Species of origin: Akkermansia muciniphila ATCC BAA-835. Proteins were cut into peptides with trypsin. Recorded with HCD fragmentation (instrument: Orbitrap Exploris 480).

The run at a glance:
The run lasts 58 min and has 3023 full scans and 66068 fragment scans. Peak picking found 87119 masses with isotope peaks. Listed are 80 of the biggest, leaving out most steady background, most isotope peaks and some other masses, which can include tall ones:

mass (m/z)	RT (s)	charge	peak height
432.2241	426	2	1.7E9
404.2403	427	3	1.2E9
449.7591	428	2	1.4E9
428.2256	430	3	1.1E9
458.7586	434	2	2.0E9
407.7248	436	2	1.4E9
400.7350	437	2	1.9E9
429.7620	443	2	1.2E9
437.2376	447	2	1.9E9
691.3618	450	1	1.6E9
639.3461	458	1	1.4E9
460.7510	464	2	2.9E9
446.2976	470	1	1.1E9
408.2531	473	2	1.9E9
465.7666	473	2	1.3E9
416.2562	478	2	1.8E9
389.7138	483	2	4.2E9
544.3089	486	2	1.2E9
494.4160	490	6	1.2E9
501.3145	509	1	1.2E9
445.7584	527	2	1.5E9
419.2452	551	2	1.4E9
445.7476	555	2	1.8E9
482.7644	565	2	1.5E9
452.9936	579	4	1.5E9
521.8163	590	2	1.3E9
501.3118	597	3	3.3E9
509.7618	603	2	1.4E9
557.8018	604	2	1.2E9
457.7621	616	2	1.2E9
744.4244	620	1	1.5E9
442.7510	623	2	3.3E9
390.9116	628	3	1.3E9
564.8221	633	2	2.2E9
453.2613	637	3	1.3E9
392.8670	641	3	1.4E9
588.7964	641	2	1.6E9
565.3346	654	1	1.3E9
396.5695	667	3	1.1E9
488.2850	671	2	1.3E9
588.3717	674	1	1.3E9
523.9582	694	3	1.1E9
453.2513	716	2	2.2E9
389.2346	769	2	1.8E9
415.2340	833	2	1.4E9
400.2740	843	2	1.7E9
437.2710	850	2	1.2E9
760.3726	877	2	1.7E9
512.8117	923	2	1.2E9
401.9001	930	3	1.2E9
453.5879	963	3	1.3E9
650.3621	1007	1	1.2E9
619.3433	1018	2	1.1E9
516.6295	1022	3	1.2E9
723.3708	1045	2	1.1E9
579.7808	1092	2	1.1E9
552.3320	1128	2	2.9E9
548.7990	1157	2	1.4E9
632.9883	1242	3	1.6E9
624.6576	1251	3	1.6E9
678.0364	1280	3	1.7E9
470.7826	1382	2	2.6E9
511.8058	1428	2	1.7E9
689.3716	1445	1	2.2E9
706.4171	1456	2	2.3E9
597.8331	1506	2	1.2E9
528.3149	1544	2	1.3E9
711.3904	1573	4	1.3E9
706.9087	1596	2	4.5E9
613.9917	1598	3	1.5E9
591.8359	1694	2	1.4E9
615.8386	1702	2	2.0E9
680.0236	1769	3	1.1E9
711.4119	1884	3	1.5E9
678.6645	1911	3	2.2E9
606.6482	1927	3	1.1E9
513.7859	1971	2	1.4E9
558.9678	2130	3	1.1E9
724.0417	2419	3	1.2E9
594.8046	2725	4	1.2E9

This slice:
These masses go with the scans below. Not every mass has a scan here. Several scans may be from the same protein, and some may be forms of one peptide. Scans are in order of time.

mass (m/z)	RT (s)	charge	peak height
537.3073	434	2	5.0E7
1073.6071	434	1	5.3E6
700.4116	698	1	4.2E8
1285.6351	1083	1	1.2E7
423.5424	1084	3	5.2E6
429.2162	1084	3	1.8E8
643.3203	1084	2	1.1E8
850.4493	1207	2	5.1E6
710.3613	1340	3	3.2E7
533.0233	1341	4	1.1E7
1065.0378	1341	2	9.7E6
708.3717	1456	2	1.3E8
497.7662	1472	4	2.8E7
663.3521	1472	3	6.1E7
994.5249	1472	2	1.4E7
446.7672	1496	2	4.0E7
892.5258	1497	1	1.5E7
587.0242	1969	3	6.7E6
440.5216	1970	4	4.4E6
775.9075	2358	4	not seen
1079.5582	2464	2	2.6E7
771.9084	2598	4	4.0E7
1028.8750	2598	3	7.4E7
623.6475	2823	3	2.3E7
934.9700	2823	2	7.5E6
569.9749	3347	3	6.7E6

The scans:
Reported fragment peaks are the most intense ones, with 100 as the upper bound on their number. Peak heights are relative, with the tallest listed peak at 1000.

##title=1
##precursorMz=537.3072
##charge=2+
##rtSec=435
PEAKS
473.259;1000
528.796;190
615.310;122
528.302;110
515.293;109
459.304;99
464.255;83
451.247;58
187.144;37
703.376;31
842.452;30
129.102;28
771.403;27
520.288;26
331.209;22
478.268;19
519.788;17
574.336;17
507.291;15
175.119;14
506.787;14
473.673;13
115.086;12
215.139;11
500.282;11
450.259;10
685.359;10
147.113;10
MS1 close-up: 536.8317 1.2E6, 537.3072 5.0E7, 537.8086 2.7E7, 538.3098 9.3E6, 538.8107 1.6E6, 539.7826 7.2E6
Leading candidate: TLREDGVRK
Estimated confidence: 99%
From: Type II secretion system protein E (Amuc_1586, B2ULL9)
Fragment assignments: 528.796 is parent-NH3++, 615.310 is b5, 528.302 is parent-H2O++, 459.304 is y4, 464.255 is b8++, 187.144 is a2, 703.376 is y6, 842.452 is y7-NH3, 129.102 is y1-H2O, 771.403 is b7, 478.268 is y8-NH3++, 574.336 is y5, 215.139 is b2, 500.282 is b4, 685.359 is y6-H2O, 147.113 is y1

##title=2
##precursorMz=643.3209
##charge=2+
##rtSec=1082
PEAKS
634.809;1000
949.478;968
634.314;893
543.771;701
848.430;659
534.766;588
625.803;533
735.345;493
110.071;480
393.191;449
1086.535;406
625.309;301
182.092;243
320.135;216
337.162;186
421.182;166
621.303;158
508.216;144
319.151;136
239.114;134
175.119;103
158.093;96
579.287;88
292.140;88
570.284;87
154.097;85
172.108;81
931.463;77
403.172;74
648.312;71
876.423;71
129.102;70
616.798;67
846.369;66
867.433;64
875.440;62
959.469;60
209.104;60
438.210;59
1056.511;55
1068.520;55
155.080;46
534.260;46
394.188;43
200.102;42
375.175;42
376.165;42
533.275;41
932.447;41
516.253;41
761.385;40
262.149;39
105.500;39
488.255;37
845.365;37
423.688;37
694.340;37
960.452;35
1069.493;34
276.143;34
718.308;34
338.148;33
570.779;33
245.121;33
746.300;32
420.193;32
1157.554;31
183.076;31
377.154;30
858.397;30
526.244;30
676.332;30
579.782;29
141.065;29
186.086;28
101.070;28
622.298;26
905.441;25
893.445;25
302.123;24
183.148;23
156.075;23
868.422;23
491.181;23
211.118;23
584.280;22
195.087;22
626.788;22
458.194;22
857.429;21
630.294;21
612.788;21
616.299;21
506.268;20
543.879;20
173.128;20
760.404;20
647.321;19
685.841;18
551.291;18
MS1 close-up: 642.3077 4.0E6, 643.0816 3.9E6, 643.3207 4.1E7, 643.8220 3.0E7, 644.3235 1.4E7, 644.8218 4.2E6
Leading candidate: QAHTLNIDMSR
Estimated confidence: 99%
From: Type II secretion system protein E (Amuc_1586, B2ULL9)
Fragment assignments: 634.809 is parent-NH3++, 949.478 is y8, 634.314 is parent-H2O++, 543.771 is y9++, 848.430 is y7, 534.766 is y9-H2O++, 735.345 is y6, 110.071 is immonium H, 393.191 is y3, 1086.535 is y9, 182.092 is b2-H2O, 320.135 is b3-NH3, 337.162 is b3, 421.182 is b4-NH3, 621.303 is y5, 508.216 is y4, 319.151 is b3-H2O, 239.114 is int(HT), 175.119 is y1, 158.093 is y1-NH3, 579.287 is y10++, 570.284 is y10-H2O++, 172.108 is a2, 931.463 is y8-H2O, 648.312 is b6-NH3, 876.423 is b8-NH3, 875.440 is b8-H2O, 209.104 is int(AH), 438.210 is b4, 1068.520 is y9-H2O, 534.260 is b5-NH3, 200.102 is b2, 375.175 is y3-H2O, 376.165 is y3-NH3, 932.447 is y8-NH3, 761.385 is b7-NH3, 262.149 is y2, 570.779 is y10-NH3++, 245.121 is y2-NH3, 420.193 is b4-H2O, 183.076 is b2-NH3, 101.070 is a1, 893.445 is b8, 211.118 is int(HT-CO), 760.404 is b7-H2O, 647.321 is b6-H2O, 551.291 is b5

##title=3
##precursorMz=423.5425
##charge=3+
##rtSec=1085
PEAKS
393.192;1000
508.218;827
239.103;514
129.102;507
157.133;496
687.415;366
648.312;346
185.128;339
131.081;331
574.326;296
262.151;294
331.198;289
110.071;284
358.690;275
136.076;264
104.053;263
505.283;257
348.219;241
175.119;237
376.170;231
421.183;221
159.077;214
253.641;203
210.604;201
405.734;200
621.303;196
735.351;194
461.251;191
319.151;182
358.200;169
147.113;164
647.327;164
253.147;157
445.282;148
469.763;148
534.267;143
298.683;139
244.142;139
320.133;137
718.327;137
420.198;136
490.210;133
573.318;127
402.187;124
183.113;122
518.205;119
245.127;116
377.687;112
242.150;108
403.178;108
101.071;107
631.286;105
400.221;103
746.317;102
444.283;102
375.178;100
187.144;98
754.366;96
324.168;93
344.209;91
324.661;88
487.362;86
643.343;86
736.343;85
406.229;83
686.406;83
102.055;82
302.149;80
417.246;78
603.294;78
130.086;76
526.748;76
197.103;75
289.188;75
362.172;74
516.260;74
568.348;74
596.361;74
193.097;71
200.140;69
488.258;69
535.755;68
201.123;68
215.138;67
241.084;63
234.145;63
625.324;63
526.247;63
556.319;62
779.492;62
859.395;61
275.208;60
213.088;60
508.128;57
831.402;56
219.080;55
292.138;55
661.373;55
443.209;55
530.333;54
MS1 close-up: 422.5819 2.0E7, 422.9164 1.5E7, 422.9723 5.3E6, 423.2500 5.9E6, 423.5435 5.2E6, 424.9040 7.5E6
Against scan 2, this peptide measures about 17.02 Da lighter. Recurring here: that scan's y1, y2, y3, y4, y5 and y6. Moved by the same mass: scan 2's b3 to 320.133, b4 to 421.183, b5 to 534.267.
Leading candidate: [Gln->pyro-Glu]-QAHTLNIDMSR
Estimated confidence: 99%
From: Type II secretion system protein E (Amuc_1586, B2ULL9)
Fragment assignments: 393.192 is y3, 508.218 is y4, 648.312 is b6, 262.151 is y2, 110.071 is immonium H, 104.053 is immonium M, 175.119 is y1, 421.183 is b4, 621.303 is y5, 735.351 is y6, 534.267 is b5, 244.142 is y2-H2O, 320.133 is b3, 490.210 is y4-H2O, 245.127 is y2-NH3, 101.071 is immonium Q, 631.286 is b6-NH3, 375.178 is y3-H2O, 324.661 is b6++, 302.149 is y5-H2O++, 603.294 is y5-H2O, 516.260 is b5-H2O, 859.395 is b8-NH3, 831.402 is y7-NH3, 292.138 is a3
Probably mixed in: MRHSLEMTTAIQAAK, charge 4, m/z 422.72; its peaks: 147.113 is y1, 289.188 is y3, 417.246 is y4, 530.333 is y5, 625.324 is b5, 754.366 is b6

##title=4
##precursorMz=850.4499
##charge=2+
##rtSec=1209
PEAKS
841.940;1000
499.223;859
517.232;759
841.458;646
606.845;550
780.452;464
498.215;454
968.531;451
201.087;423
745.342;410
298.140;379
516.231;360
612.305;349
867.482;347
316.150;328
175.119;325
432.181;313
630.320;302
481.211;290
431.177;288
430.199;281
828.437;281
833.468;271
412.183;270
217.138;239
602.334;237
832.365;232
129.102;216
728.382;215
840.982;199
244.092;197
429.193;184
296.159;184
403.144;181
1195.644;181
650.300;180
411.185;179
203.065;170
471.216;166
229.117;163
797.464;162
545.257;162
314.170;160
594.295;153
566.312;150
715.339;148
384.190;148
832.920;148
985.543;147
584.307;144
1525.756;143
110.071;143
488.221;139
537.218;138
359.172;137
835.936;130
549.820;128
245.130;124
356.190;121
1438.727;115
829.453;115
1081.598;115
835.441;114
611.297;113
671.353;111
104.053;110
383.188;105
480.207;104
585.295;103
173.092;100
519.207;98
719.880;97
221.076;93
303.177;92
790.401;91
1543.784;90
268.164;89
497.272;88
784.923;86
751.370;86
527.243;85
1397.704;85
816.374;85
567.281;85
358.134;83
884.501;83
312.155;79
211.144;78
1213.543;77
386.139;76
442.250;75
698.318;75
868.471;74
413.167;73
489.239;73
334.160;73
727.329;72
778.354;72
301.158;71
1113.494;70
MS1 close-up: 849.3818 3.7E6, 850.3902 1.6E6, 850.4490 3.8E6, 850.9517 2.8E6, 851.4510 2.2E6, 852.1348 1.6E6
Leading candidate: MINENLTSPQLRQR
Estimated confidence: 99%
From: Type II secretion system protein E (Amuc_1586, B2ULL9)
Fragment assignments: 841.940 is parent-NH3++, 841.458 is parent-H2O++, 606.845 is y10++, 780.452 is y6-NH3, 968.531 is y8-NH3, 867.482 is y7-NH3, 175.119 is y1, 217.138 is a2, 728.382 is y12++, 1195.644 is y10-NH3, 471.216 is int(INEN), 797.464 is y6, 715.339 is b6, 985.543 is y8, 1525.756 is b13, 488.221 is b4, 359.172 is b3, 549.820 is y9++, 245.130 is b2, 1438.727 is y12-NH3, 1081.598 is y9-NH3, 671.353 is y11++, 104.053 is immonium M, 719.880 is y12-NH3++, 303.177 is y2, 784.923 is y13++, 1397.704 is b12, 816.374 is b7, 358.134 is int(NEN), 884.501 is y7, 442.250 is y3-NH3, 698.318 is b6-NH3

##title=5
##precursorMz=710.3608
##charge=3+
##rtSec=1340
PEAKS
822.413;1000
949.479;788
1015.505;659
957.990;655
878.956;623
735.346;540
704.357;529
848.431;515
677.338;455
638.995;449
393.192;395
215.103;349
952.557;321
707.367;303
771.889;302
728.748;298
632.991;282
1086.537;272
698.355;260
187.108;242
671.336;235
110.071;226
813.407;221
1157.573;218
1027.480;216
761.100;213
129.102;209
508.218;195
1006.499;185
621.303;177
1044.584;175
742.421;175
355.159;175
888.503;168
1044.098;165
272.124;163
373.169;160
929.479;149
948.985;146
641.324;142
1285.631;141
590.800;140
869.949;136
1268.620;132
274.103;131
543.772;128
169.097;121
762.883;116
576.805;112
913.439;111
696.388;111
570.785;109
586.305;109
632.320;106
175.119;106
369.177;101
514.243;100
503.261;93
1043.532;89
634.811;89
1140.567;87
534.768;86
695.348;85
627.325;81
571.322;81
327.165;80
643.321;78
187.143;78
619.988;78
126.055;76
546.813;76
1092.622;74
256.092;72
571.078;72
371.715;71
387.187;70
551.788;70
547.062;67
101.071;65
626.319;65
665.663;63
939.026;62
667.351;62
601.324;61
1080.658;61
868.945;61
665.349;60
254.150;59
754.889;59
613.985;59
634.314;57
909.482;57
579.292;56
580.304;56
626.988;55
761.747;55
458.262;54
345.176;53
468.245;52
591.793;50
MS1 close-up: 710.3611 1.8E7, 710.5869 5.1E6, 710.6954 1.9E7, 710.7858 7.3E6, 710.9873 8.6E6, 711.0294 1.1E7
Compared with scan 2, this peptide measures about 843.43 Da heavier. The peaks in common include that scan's y4, y5, y6, y7, y8, y9, y9++ and y10++. Shifted by that mass: that scan's b2 to 1043.532 (b10 here).
Leading candidate: VDGTLTEKQAHTLNIDMSR
Estimated confidence: 99%
From: Type II secretion system protein E (Amuc_1586, B2ULL9)
Fragment assignments: 822.413 is y14++, 949.479 is y8, 1015.505 is y18++, 957.990 is y17++, 878.956 is y15++, 735.346 is y6, 704.357 is parent-H2O+++, 848.431 is y7, 677.338 is y18+++, 638.995 is y17+++, 393.192 is y3, 215.103 is b2, 707.367 is y12++, 771.889 is y13++, 1086.537 is y9, 698.355 is y12-H2O++, 187.108 is a2, 110.071 is immonium H, 813.407 is y14-H2O++, 1157.573 is y10, 508.218 is y4, 1006.499 is y18-H2O++, 621.303 is y5, 355.159 is b4-H2O, 272.124 is b3, 373.169 is b4, 929.479 is y16++, 948.985 is y17-H2O++, 641.324 is b12++, 1285.631 is y11, 590.800 is b11++, 869.949 is y15-H2O++, 274.103 is int(DGT), 543.772 is y9++, 762.883 is y13-H2O++, 632.320 is b12-H2O++, 175.119 is y1, 1043.532 is b10, 634.811 is y11-NH3++, 534.768 is y9-H2O++, 643.321 is y11++, 619.988 is y16+++, 256.092 is int(DGT-H2O), 387.187 is int(DGTL), 101.071 is immonium Q, 868.945 is b16++, 754.889 is b14++, 634.314 is y11-H2O++, 579.292 is y10++, 345.176 is a4, 468.245 is b5-H2O

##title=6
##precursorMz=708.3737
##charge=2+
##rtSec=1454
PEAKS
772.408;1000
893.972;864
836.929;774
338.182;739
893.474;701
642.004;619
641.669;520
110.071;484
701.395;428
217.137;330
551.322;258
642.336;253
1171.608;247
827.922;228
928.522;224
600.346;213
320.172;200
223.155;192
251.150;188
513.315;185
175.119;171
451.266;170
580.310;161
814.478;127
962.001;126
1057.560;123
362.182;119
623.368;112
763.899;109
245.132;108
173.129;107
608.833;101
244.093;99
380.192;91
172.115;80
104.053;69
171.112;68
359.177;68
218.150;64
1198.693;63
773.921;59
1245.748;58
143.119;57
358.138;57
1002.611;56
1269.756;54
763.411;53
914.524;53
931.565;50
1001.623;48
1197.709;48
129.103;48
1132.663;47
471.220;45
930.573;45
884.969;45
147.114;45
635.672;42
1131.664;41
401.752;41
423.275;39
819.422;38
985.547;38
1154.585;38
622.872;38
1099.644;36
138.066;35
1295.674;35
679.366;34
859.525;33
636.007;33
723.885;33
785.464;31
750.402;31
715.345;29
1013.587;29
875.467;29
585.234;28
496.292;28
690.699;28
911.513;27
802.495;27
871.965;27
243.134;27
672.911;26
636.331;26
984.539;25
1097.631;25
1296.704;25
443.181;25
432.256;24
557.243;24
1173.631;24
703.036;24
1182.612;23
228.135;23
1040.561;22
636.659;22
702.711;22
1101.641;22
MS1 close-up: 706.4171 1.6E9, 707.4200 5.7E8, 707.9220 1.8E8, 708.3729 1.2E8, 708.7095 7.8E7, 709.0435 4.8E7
Relative to scan 4, this peptide measures about 284.15 Da lighter. Shared peaks include that scan's b2, b3, b6 and y1. Moved by the same mass: that scan's y6 to 513.315 (y4 here), y7 to 600.346 (y5 here), y8 to 701.395 (y6 here).
Leading candidate: MINENLTSPQLR
Estimated confidence: 99%
From: Type II secretion system protein E (Amuc_1586, B2ULL9)
Fragment assignments: 701.395 is y6, 217.137 is a2, 1171.608 is y10, 928.522 is y8, 600.346 is y5, 513.315 is y4, 175.119 is y1, 814.478 is y7, 1057.560 is y9, 245.132 is b2, 104.053 is immonium M, 359.177 is b3, 1154.585 is y10-NH3, 715.345 is b6, 585.234 is b5-NH3, 496.292 is y4-NH3

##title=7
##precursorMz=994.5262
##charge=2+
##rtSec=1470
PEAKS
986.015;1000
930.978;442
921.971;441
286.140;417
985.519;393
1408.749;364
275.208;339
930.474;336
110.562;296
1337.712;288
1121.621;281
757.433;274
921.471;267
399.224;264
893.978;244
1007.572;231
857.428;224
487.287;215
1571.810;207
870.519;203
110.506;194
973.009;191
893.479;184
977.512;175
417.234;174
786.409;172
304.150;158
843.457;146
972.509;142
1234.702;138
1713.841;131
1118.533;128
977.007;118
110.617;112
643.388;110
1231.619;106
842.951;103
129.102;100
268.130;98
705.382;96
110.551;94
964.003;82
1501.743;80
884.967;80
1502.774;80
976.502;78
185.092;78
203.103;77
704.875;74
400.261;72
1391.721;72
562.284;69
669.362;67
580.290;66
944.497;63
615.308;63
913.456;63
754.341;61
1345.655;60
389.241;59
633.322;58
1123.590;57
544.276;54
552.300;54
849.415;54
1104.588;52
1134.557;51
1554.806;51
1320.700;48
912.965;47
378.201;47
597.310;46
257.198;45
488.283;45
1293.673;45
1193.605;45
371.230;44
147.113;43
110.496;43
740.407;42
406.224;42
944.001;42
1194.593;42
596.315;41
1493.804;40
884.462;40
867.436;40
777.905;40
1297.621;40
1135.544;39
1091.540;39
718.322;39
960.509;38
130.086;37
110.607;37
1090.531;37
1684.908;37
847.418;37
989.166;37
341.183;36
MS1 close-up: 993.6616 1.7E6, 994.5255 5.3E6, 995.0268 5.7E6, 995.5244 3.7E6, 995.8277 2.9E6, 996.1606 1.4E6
Leading candidate: TTTLYACLNHINRPDKK
Estimated confidence: 99%
From: Type II secretion system protein E (Amuc_1586, B2ULL9)
Fragment assignments: 986.015 is parent-NH3++, 921.971 is b16++ iso1, 286.140 is b3-H2O, 985.519 is parent-H2O++, 1408.749 is y12, 275.208 is y2, 1337.712 is y11, 1121.621 is y9, 757.433 is y6, 921.471 is b16++, 399.224 is b4-H2O, 893.978 is y15++ iso1, 1007.572 is y8, 857.428 is b15++, 487.287 is y4, 1571.810 is y13, 870.519 is y7, 893.479 is y15++, 417.234 is b4, 786.409 is y13++, 304.150 is b3, 843.457 is y14++ iso1, 1234.702 is y10, 1713.841 is b15, 1118.533 is b10, 643.388 is y5, 1231.619 is b11, 842.951 is y14++, 129.102 is y1-H2O, 705.382 is y12++ iso1, 1501.743 is b13, 884.967 is y15-NH3++, 185.092 is b2-H2O, 203.103 is b2, 704.875 is y12++, 1391.721 is y12-NH3, 562.284 is b5-H2O, 669.362 is y11++, 580.290 is b5, 944.497 is y16++ iso1, 754.341 is b7, 1345.655 is b12, 389.241 is a4, 633.322 is b6-H2O, 552.300 is y9-H2O++, 849.415 is b8-H2O, 1104.588 is y9-NH3, 1320.700 is y11-NH3, 912.965 is b16-NH3++, 378.201 is int(TLY), 257.198 is y2-H2O, 147.113 is y1, 740.407 is y6-NH3, 944.001 is y16++, 884.462 is y15-H2O++, 867.436 is b8, 777.905 is y13-NH3++, 1091.540 is a10 iso1, 130.086 is y1-NH3, 1090.531 is a10, 1684.908 is y14, 341.183 is int(PDK)

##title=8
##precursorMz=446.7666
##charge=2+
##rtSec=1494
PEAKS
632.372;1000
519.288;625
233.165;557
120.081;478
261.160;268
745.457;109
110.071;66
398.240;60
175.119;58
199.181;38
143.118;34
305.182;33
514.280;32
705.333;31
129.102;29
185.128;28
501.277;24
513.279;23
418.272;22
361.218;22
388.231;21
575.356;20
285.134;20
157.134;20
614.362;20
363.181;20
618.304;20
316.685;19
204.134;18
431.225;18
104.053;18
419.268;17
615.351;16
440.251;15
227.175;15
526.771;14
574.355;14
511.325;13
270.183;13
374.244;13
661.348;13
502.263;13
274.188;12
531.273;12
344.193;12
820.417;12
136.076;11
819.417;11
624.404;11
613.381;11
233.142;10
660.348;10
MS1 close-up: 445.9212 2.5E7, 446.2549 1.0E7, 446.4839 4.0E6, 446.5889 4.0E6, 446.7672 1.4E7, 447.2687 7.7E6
Leading candidate: FLIASSVR
Estimated confidence: 99%
From: Type II secretion system protein E (Amuc_1586, B2ULL9)
Fragment assignments: 632.372 is y6, 519.288 is y5, 233.165 is a2, 120.081 is immonium F, 261.160 is b2, 745.457 is y7, 175.119 is y1, 199.181 is int(LI-CO), 185.128 is int(IA), 501.277 is y5-H2O, 361.218 is y3, 157.134 is int(IA-CO), 614.362 is y6-H2O, 431.225 is y4-NH3, 615.351 is y6-NH3, 227.175 is int(LI), 374.244 is b3, 502.263 is y5-NH3, 274.188 is y2, 344.193 is y3-NH3
Probably mixed in: IRNEFTGVLTGK, charge 3, m/z 445.59; its peaks: 204.134 is y2, 305.182 is y3, 513.279 is b4, 574.355 is y6, 660.348 is b5

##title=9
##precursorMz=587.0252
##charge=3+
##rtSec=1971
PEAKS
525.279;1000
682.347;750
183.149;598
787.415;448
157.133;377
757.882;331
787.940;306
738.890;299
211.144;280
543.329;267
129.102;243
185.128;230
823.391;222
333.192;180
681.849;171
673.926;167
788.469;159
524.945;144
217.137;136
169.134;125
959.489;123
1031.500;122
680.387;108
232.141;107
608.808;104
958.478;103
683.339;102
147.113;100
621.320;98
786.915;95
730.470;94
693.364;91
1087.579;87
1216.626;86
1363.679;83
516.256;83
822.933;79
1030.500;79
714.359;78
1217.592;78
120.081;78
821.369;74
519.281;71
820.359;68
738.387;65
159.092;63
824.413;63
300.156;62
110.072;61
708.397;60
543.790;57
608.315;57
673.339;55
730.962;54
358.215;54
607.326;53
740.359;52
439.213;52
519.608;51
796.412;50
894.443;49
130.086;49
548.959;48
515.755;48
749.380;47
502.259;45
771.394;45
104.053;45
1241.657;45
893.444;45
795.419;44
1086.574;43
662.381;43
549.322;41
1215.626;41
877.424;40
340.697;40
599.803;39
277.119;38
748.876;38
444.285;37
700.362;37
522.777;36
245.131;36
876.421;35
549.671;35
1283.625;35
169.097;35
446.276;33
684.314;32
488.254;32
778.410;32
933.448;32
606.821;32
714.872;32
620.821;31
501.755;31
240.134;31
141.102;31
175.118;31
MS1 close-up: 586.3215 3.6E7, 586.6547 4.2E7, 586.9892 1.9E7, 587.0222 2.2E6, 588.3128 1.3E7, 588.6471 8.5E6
Leading candidate: LADIGIKRFLIASSVR
Estimated confidence: 90%
From: Type II secretion system protein E (Amuc_1586, B2ULL9)
Fragment assignments: 157.133 is a2, 185.128 is b2, 673.926 is y12++, 730.470 is y13++, 120.081 is immonium F, 519.281 is y5, 300.156 is b3, 502.259 is y5-NH3, 175.118 is y1
Probably mixed in: LAPIFEKYDHPLWK, charge 3, m/z 586.32; its peaks: 147.113 is y1, 333.192 is y2, 446.276 is y3, 543.329 is y4, 680.387 is y5, 795.419 is y6, 958.478 is y7, 1086.574 is y8

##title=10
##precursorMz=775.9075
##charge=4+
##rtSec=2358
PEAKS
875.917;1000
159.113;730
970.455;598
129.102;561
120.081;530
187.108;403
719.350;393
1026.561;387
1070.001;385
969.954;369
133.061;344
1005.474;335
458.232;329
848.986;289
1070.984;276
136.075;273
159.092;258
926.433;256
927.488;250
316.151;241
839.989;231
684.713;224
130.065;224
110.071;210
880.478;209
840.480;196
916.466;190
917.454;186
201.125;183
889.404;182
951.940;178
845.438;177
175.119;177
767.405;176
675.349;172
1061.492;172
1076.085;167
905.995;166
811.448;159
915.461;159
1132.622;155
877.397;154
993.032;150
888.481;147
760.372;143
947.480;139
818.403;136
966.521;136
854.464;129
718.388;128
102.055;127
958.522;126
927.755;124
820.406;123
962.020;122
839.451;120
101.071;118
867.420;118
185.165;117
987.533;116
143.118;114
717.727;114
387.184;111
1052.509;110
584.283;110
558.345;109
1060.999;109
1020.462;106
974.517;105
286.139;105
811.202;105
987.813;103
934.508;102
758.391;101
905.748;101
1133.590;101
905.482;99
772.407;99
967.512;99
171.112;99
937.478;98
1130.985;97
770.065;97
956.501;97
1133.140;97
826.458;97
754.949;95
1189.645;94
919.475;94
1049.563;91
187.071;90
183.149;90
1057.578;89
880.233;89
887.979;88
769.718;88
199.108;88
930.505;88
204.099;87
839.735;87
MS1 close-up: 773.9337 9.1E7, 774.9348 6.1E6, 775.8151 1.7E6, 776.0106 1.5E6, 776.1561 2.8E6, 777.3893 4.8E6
Leading candidate: TLREDGVRKVLAGLTSPEEVLNVTM[Oxidation]GDAN
Estimated confidence: 90%
From: Type II secretion system protein E (Amuc_1586, B2ULL9)
Fragment assignments: 1026.561 is b19++, 133.061 is y1, 848.986 is b16++, 927.488 is b8, 839.989 is b16-H2O++, 684.713 is b19+++, 840.480 is b16-NH3++, 1076.085 is b20++, 1132.622 is b21++, 966.521 is b27+++, 102.055 is immonium E, 962.020 is b18++, 717.727 is b20+++, 826.458 is b23+++, 754.949 is b14++, 1189.645 is b22++, 187.071 is y2-NH3, 204.099 is y2

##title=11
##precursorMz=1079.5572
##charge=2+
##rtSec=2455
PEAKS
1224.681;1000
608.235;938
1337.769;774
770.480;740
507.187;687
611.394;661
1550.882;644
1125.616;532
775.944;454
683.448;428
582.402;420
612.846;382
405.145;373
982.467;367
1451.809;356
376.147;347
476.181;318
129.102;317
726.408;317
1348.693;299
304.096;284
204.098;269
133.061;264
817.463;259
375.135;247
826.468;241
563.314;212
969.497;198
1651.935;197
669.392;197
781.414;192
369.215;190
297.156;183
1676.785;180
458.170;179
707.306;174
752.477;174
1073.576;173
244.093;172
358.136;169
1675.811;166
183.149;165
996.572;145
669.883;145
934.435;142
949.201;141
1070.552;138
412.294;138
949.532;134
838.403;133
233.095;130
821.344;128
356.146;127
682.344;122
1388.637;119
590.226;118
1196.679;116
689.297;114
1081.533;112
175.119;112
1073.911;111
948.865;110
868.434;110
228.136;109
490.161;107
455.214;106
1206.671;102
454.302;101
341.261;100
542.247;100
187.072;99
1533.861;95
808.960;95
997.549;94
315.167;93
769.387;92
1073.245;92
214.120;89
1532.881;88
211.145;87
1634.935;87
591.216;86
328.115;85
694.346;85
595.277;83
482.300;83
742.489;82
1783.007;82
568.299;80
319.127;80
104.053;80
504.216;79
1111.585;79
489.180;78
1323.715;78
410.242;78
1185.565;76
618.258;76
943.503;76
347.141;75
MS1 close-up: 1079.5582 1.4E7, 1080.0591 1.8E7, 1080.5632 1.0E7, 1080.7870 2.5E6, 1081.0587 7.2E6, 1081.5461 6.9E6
Leading candidate: KVLAGLTSPEEVLNVTMGDAN
Estimated confidence: 99%
From: Type II secretion system protein E (Amuc_1586, B2ULL9)
Fragment assignments: 1224.681 is b12, 608.235 is y6, 1337.769 is b13, 770.480 is b8, 507.187 is y5, 1550.882 is b15, 1125.616 is b11, 775.944 is b15++, 683.448 is b7, 582.402 is b6, 612.846 is b12++, 405.145 is int(TMGD), 1451.809 is b14, 376.147 is y4, 726.408 is b14++, 304.096 is int(MGD), 204.098 is y2, 133.061 is y1, 817.463 is b16-H2O++, 375.135 is int(MGDA), 826.468 is b16++, 563.314 is b11++, 969.497 is b19-NH3++, 1651.935 is b16, 669.392 is b13++, 297.156 is int(NVT-H2O), 707.306 is y7, 752.477 is b8-H2O, 244.093 is int(GDA), 358.136 is y4-H2O, 996.572 is b10, 934.435 is y9, 1070.552 is parent-H2O++, 412.294 is b4, 233.095 is int(TM), 821.344 is y8, 356.146 is int(PEE), 682.344 is int(PEEVLN), 1388.637 is y13, 590.226 is y6-H2O, 689.297 is y7-H2O, 228.136 is int(LN), 490.161 is y5-NH3, 455.214 is int(PEEV), 1206.671 is b12-H2O, 341.261 is b3, 187.072 is y2-NH3, 1533.861 is b15-NH3, 315.167 is int(NVT), 214.120 is int(NV), 1532.881 is b15-H2O, 211.145 is b2-NH3, 591.216 is y6-NH3, 568.299 is int(PEEVL), 319.127 is y3, 104.053 is immonium M, 489.180 is y5-H2O

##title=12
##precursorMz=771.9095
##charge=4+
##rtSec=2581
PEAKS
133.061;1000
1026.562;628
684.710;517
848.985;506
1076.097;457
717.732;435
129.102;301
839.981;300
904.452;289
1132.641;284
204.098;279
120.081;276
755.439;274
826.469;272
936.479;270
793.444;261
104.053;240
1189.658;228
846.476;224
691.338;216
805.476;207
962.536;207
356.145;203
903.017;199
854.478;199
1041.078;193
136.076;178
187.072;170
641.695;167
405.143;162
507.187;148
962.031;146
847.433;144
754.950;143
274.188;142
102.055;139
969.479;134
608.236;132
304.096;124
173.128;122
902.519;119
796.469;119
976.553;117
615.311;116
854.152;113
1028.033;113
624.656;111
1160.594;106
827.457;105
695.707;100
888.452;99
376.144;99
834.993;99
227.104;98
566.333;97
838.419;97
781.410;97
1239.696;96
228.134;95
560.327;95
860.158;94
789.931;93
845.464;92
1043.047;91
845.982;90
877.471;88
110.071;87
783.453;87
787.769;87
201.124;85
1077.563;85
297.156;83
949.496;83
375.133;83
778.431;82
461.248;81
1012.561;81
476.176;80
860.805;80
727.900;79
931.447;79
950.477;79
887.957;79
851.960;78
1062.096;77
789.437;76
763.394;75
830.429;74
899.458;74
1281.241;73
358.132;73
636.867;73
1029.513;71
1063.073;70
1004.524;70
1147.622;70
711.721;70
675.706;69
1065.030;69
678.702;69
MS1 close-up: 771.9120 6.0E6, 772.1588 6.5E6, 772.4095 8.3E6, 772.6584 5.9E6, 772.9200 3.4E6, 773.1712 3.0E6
Against scan 10, the neutral mass is about 15.99 Da lighter. Shared peaks include scan 10's b19+++, b20++, b20+++, b21++, b22++, b23+++, y1 and y2.
Leading candidate: TLREDGVRKVLAGLTSPEEVLNVTMGDAN
Estimated confidence: 99%
From: Type II secretion system protein E (Amuc_1586, B2ULL9)
Fragment assignments: 133.061 is y1, 1026.562 is b19++, 684.710 is b19+++, 848.985 is b16++, 1076.097 is b20++, 717.732 is b20+++, 839.981 is b16-H2O++, 1132.641 is b21++, 204.098 is y2, 755.439 is b21+++, 826.469 is b23+++, 793.444 is b22+++, 104.053 is immonium M, 1189.658 is b22++, 805.476 is b15++, 962.536 is b18++ iso1, 356.145 is int(PEE), 187.072 is y2-NH3, 641.695 is b18+++, 405.143 is int(TMGD), 507.187 is y5, 962.031 is b18++, 754.950 is b14++, 102.055 is immonium E, 608.236 is y6, 304.096 is int(MGD), 173.128 is int(VT-CO), 796.469 is b15-H2O++, 615.311 is b5, 376.144 is y4, 227.104 is int(PE), 566.333 is b16+++, 228.134 is int(LN), 860.158 is b24+++, 201.124 is int(VT), 375.133 is int(MGDA), 358.132 is y4-H2O

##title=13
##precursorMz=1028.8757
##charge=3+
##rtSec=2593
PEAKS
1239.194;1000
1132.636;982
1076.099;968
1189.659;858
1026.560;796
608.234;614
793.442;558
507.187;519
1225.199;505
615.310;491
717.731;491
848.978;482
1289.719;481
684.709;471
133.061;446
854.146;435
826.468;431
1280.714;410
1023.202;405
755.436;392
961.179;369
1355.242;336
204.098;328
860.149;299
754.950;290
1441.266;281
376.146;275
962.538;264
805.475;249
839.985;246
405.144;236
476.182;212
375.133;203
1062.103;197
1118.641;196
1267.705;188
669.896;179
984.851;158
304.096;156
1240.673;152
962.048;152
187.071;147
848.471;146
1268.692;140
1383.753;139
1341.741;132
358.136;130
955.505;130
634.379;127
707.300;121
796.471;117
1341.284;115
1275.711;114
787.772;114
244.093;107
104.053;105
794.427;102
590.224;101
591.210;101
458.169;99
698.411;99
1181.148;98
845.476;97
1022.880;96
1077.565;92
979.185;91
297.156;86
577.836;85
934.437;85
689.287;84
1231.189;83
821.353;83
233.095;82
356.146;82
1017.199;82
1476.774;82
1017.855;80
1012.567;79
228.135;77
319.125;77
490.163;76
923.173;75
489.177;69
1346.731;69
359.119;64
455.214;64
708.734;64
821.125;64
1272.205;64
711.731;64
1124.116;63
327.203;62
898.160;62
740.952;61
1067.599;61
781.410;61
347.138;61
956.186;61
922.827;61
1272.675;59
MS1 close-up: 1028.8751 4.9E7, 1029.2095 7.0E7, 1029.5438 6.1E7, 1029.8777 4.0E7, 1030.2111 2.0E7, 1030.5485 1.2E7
The same neutral mass as scan 12, in a different charge state and at about the same time. Recurring here: that scan's b20++, b21++, b22++, y1, y2, y4, y5 and y6.
Leading candidate: TLREDGVRKVLAGLTSPEEVLNVTMGDAN
Estimated confidence: 99%
From: Type II secretion system protein E (Amuc_1586, B2ULL9)
Fragment assignments: 1239.194 is b23++, 1132.636 is b21++, 1076.099 is b20++, 1189.659 is b22++, 1026.560 is b19++, 608.234 is y6, 507.187 is y5, 615.310 is b5, 848.978 is b16++, 1289.719 is b24++, 133.061 is y1, 1280.714 is b24-H2O++, 1023.202 is parent-NH3+++, 1355.242 is b25++, 204.098 is y2, 754.950 is b14++, 1441.266 is b27++, 376.146 is y4, 805.475 is b15++, 839.985 is b16-H2O++, 405.144 is int(TMGD), 375.133 is int(MGDA), 669.896 is b12++, 304.096 is int(MGD), 962.048 is b18++, 187.071 is y2-NH3, 1383.753 is b26++, 358.136 is y4-H2O, 634.379 is b11++, 707.300 is y7, 796.471 is b15-H2O++, 244.093 is int(GDA), 104.053 is immonium M, 590.224 is y6-H2O, 591.210 is y6-NH3, 698.411 is b13++, 1181.148 is b22-NH3++, 1022.880 is parent-H2O+++, 577.836 is b10++, 934.437 is y9, 689.287 is y7-H2O, 821.353 is y8, 233.095 is int(TM), 356.146 is int(PEE), 1476.774 is b28++, 228.135 is int(LN), 319.125 is y3, 490.163 is y5-NH3, 489.177 is y5-H2O, 1346.731 is b25-NH3++, 359.119 is y4-NH3, 455.214 is int(PEEV), 1124.116 is b21-NH3++, 327.203 is int(VLN), 1067.599 is b20-NH3++

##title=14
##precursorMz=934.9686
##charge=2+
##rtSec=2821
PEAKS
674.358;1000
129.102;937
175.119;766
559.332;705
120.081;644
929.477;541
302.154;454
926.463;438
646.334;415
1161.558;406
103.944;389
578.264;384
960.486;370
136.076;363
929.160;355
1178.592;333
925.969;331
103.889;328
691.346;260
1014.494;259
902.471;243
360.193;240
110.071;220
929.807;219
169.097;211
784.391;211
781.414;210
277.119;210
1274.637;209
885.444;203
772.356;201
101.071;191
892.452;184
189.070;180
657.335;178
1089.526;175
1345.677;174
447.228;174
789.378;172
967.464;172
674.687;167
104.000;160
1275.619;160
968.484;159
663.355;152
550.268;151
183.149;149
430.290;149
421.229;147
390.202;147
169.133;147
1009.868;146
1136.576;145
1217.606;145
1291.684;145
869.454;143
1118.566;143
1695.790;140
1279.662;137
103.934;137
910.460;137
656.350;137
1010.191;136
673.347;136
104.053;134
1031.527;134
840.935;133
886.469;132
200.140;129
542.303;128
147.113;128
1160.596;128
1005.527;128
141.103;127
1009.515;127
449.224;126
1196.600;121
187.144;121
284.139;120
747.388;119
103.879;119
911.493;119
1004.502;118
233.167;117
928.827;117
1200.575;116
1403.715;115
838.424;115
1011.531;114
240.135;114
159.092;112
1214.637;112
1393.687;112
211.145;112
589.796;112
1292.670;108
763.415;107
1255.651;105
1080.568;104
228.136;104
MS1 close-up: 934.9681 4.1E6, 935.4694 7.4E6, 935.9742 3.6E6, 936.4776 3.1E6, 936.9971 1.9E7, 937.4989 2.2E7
Leading candidate: MGLFEIFEIDDEVRR
Estimated confidence: 99%
From: Type II secretion system protein E (Amuc_1586, B2ULL9)
Fragment assignments: 674.358 is y5, 175.119 is y1, 559.332 is y4, 120.081 is immonium F, 302.154 is b3, 926.463 is parent-NH3++, 646.334 is y10++, 1161.558 is y9-NH3, 578.264 is b5, 1178.592 is y9, 925.969 is parent-H2O++, 691.346 is b6, 1014.494 is y8-NH3, 902.471 is y7, 784.391 is y12++, 277.119 is int(FE), 1274.637 is y10-NH3, 885.444 is y7-NH3, 772.356 is y6-NH3, 189.070 is b2, 657.335 is y5-NH3, 447.228 is int(GLFE), 789.378 is y6, 967.464 is b8, 663.355 is a6, 550.268 is a5, 430.290 is y3, 421.229 is a4, 390.202 is int(LFE), 1291.684 is y10, 869.454 is y14++, 656.350 is y5-H2O, 673.347 is b6-H2O, 104.053 is immonium M, 1031.527 is y8, 840.935 is y13++, 542.303 is y4-NH3, 449.224 is b4, 284.139 is b3-H2O, 838.424 is b7, 589.796 is y9++

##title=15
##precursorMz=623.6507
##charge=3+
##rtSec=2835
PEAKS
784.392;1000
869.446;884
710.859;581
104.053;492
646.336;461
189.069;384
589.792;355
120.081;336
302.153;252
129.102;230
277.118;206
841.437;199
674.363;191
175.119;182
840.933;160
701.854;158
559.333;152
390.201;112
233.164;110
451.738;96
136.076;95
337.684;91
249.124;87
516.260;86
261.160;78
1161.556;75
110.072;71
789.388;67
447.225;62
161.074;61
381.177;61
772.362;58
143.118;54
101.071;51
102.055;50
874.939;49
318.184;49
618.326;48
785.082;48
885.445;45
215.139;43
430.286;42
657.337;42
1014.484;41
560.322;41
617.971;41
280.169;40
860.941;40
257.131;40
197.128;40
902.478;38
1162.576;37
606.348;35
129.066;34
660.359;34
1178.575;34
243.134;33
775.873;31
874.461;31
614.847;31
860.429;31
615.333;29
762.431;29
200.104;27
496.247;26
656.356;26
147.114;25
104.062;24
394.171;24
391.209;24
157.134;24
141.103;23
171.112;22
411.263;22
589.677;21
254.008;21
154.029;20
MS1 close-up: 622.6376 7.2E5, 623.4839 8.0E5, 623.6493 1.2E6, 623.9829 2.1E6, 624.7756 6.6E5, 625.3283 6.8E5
The same neutral mass as scan 14, at another charge and at about the same time. Recurring here: that scan's y6, y7, y9, y9++, y10++, y12++, y13++ and y14++.
Leading candidate: MGLFEIFEIDDEVRR
Estimated confidence: 90%
From: Type II secretion system protein E (Amuc_1586, B2ULL9)
Fragment assignments: 784.392 is y12++, 869.446 is y14++, 710.859 is y11++, 104.053 is immonium M, 646.336 is y10++, 189.069 is b2, 589.792 is y9++, 120.081 is immonium F, 302.153 is b3, 277.118 is int(FE), 841.437 is y13++ iso1, 674.363 is y5, 175.119 is y1, 840.933 is y13++, 701.854 is y11-H2O++, 559.333 is y4, 390.201 is int(LFE), 233.164 is int(LF-CO), 451.738 is y7++, 337.684 is y5++, 249.124 is int(FE-CO), 516.260 is y8++, 261.160 is int(LF), 1161.556 is y9-NH3, 789.388 is y6, 447.225 is int(GLFE), 161.074 is a2, 772.362 is y6-NH3, 143.118 is int(GL-CO), 102.055 is immonium E, 318.184 is int(GLF), 885.445 is y7-NH3, 215.139 is int(EI-CO), 430.286 is y3, 657.337 is y5-NH3, 1014.484 is y8-NH3, 617.971 is parent-NH3+++, 280.169 is y4++, 860.941 is y14-NH3++, 902.478 is y7, 1178.575 is y9, 243.134 is int(EI), 775.873 is y12-NH3++, 860.429 is y14-H2O++, 171.112 is int(GL)

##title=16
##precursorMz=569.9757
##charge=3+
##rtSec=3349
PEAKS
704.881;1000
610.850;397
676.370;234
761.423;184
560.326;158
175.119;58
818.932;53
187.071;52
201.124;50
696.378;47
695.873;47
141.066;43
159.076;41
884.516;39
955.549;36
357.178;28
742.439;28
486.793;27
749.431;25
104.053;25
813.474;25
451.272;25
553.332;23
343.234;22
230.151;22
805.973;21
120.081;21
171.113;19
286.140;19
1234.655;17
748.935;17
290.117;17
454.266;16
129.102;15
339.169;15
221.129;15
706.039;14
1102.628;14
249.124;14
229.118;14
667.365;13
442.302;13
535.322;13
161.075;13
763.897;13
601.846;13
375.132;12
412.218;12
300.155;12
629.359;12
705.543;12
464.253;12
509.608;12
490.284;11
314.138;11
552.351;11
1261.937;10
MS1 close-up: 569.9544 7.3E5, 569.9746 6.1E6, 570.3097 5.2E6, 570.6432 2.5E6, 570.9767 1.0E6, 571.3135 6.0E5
Leading candidate: ADIGMTFAAALRAMLR
Estimated confidence: 99%
From: Type II secretion system protein E (Amuc_1586, B2ULL9)
Fragment assignments: 704.881 is y13++, 610.850 is y11++, 676.370 is y12++, 761.423 is y14++, 560.326 is y10++, 175.119 is y1, 818.932 is y15++, 187.071 is b2, 201.124 is int(DI-CO), 696.378 is y13-H2O++ iso1, 695.873 is y13-H2O++, 159.076 is a2, 884.516 is y8-NH3, 955.549 is y9-NH3, 357.178 is b4, 742.439 is y6-NH3, 486.793 is y9++, 104.053 is immonium M, 813.474 is y7-NH3, 451.272 is y8++, 120.081 is immonium F, 171.113 is int(IG), 286.140 is int(DIG), 290.117 is int(GMT), 339.169 is b4-H2O, 221.129 is int(TF-CO), 1102.628 is y10-NH3, 249.124 is int(TF), 229.118 is int(DI), 667.365 is y12-H2O++, 601.846 is y11-H2O++, 300.155 is b3, 629.359 is y5-NH3, 490.284 is y4

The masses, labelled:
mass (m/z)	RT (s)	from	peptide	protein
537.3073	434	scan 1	TLREDGVRK	Type II secretion system protein E (B2ULL9)
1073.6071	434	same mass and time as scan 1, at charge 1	TLREDGVRK	Type II secretion system protein E (B2ULL9)
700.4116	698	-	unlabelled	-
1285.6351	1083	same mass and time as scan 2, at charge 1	QAHTLNIDMSR	Type II secretion system protein E (B2ULL9)
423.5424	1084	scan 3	[Gln->pyro-Glu]-QAHTLNIDMSR	Type II secretion system protein E (B2ULL9)
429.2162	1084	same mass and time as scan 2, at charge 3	QAHTLNIDMSR	Type II secretion system protein E (B2ULL9)
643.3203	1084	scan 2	QAHTLNIDMSR	Type II secretion system protein E (B2ULL9)
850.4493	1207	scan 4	MINENLTSPQLRQR	Type II secretion system protein E (B2ULL9)
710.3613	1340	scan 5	VDGTLTEKQAHTLNIDMSR	Type II secretion system protein E (B2ULL9)
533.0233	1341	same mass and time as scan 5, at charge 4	VDGTLTEKQAHTLNIDMSR	Type II secretion system protein E (B2ULL9)
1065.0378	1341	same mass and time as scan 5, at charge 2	VDGTLTEKQAHTLNIDMSR	Type II secretion system protein E (B2ULL9)
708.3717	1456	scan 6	MINENLTSPQLR	Type II secretion system protein E (B2ULL9)
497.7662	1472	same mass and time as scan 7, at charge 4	TTTLYACLNHINRPDKK	Type II secretion system protein E (B2ULL9)
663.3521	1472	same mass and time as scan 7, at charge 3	TTTLYACLNHINRPDKK	Type II secretion system protein E (B2ULL9)
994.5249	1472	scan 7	TTTLYACLNHINRPDKK	Type II secretion system protein E (B2ULL9)
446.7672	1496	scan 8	FLIASSVR	Type II secretion system protein E (B2ULL9)
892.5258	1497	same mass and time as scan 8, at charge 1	FLIASSVR	Type II secretion system protein E (B2ULL9)
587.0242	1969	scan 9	LADIGIKRFLIASSVR	Type II secretion system protein E (B2ULL9)
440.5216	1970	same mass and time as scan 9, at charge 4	LADIGIKRFLIASSVR	Type II secretion system protein E (B2ULL9)
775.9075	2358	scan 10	TLREDGVRKVLAGLTSPEEVLNVTM[Oxidation]GDAN	Type II secretion system protein E (B2ULL9)
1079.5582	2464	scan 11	KVLAGLTSPEEVLNVTMGDAN	Type II secretion system protein E (B2ULL9)
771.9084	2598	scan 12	TLREDGVRKVLAGLTSPEEVLNVTMGDAN	Type II secretion system protein E (B2ULL9)
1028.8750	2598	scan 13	TLREDGVRKVLAGLTSPEEVLNVTMGDAN	Type II secretion system protein E (B2ULL9)
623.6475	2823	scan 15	MGLFEIFEIDDEVRR	Type II secretion system protein E (B2ULL9)
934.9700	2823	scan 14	MGLFEIFEIDDEVRR	Type II secretion system protein E (B2ULL9)
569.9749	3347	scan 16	ADIGMTFAAALRAMLR	Type II secretion system protein E (B2ULL9)

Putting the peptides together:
- Scans 1, 2, 3, 4, 5, 6, 7, 8, 9, 10, 11, 12, 13, 14, 15 and 16: 12 peptides of Type II secretion system protein E (Amuc_1586, B2ULL9). These scans cover residues 309-325, 347-362, 408-423, 440-458, 482-510 and 518-546 of its 546 residues.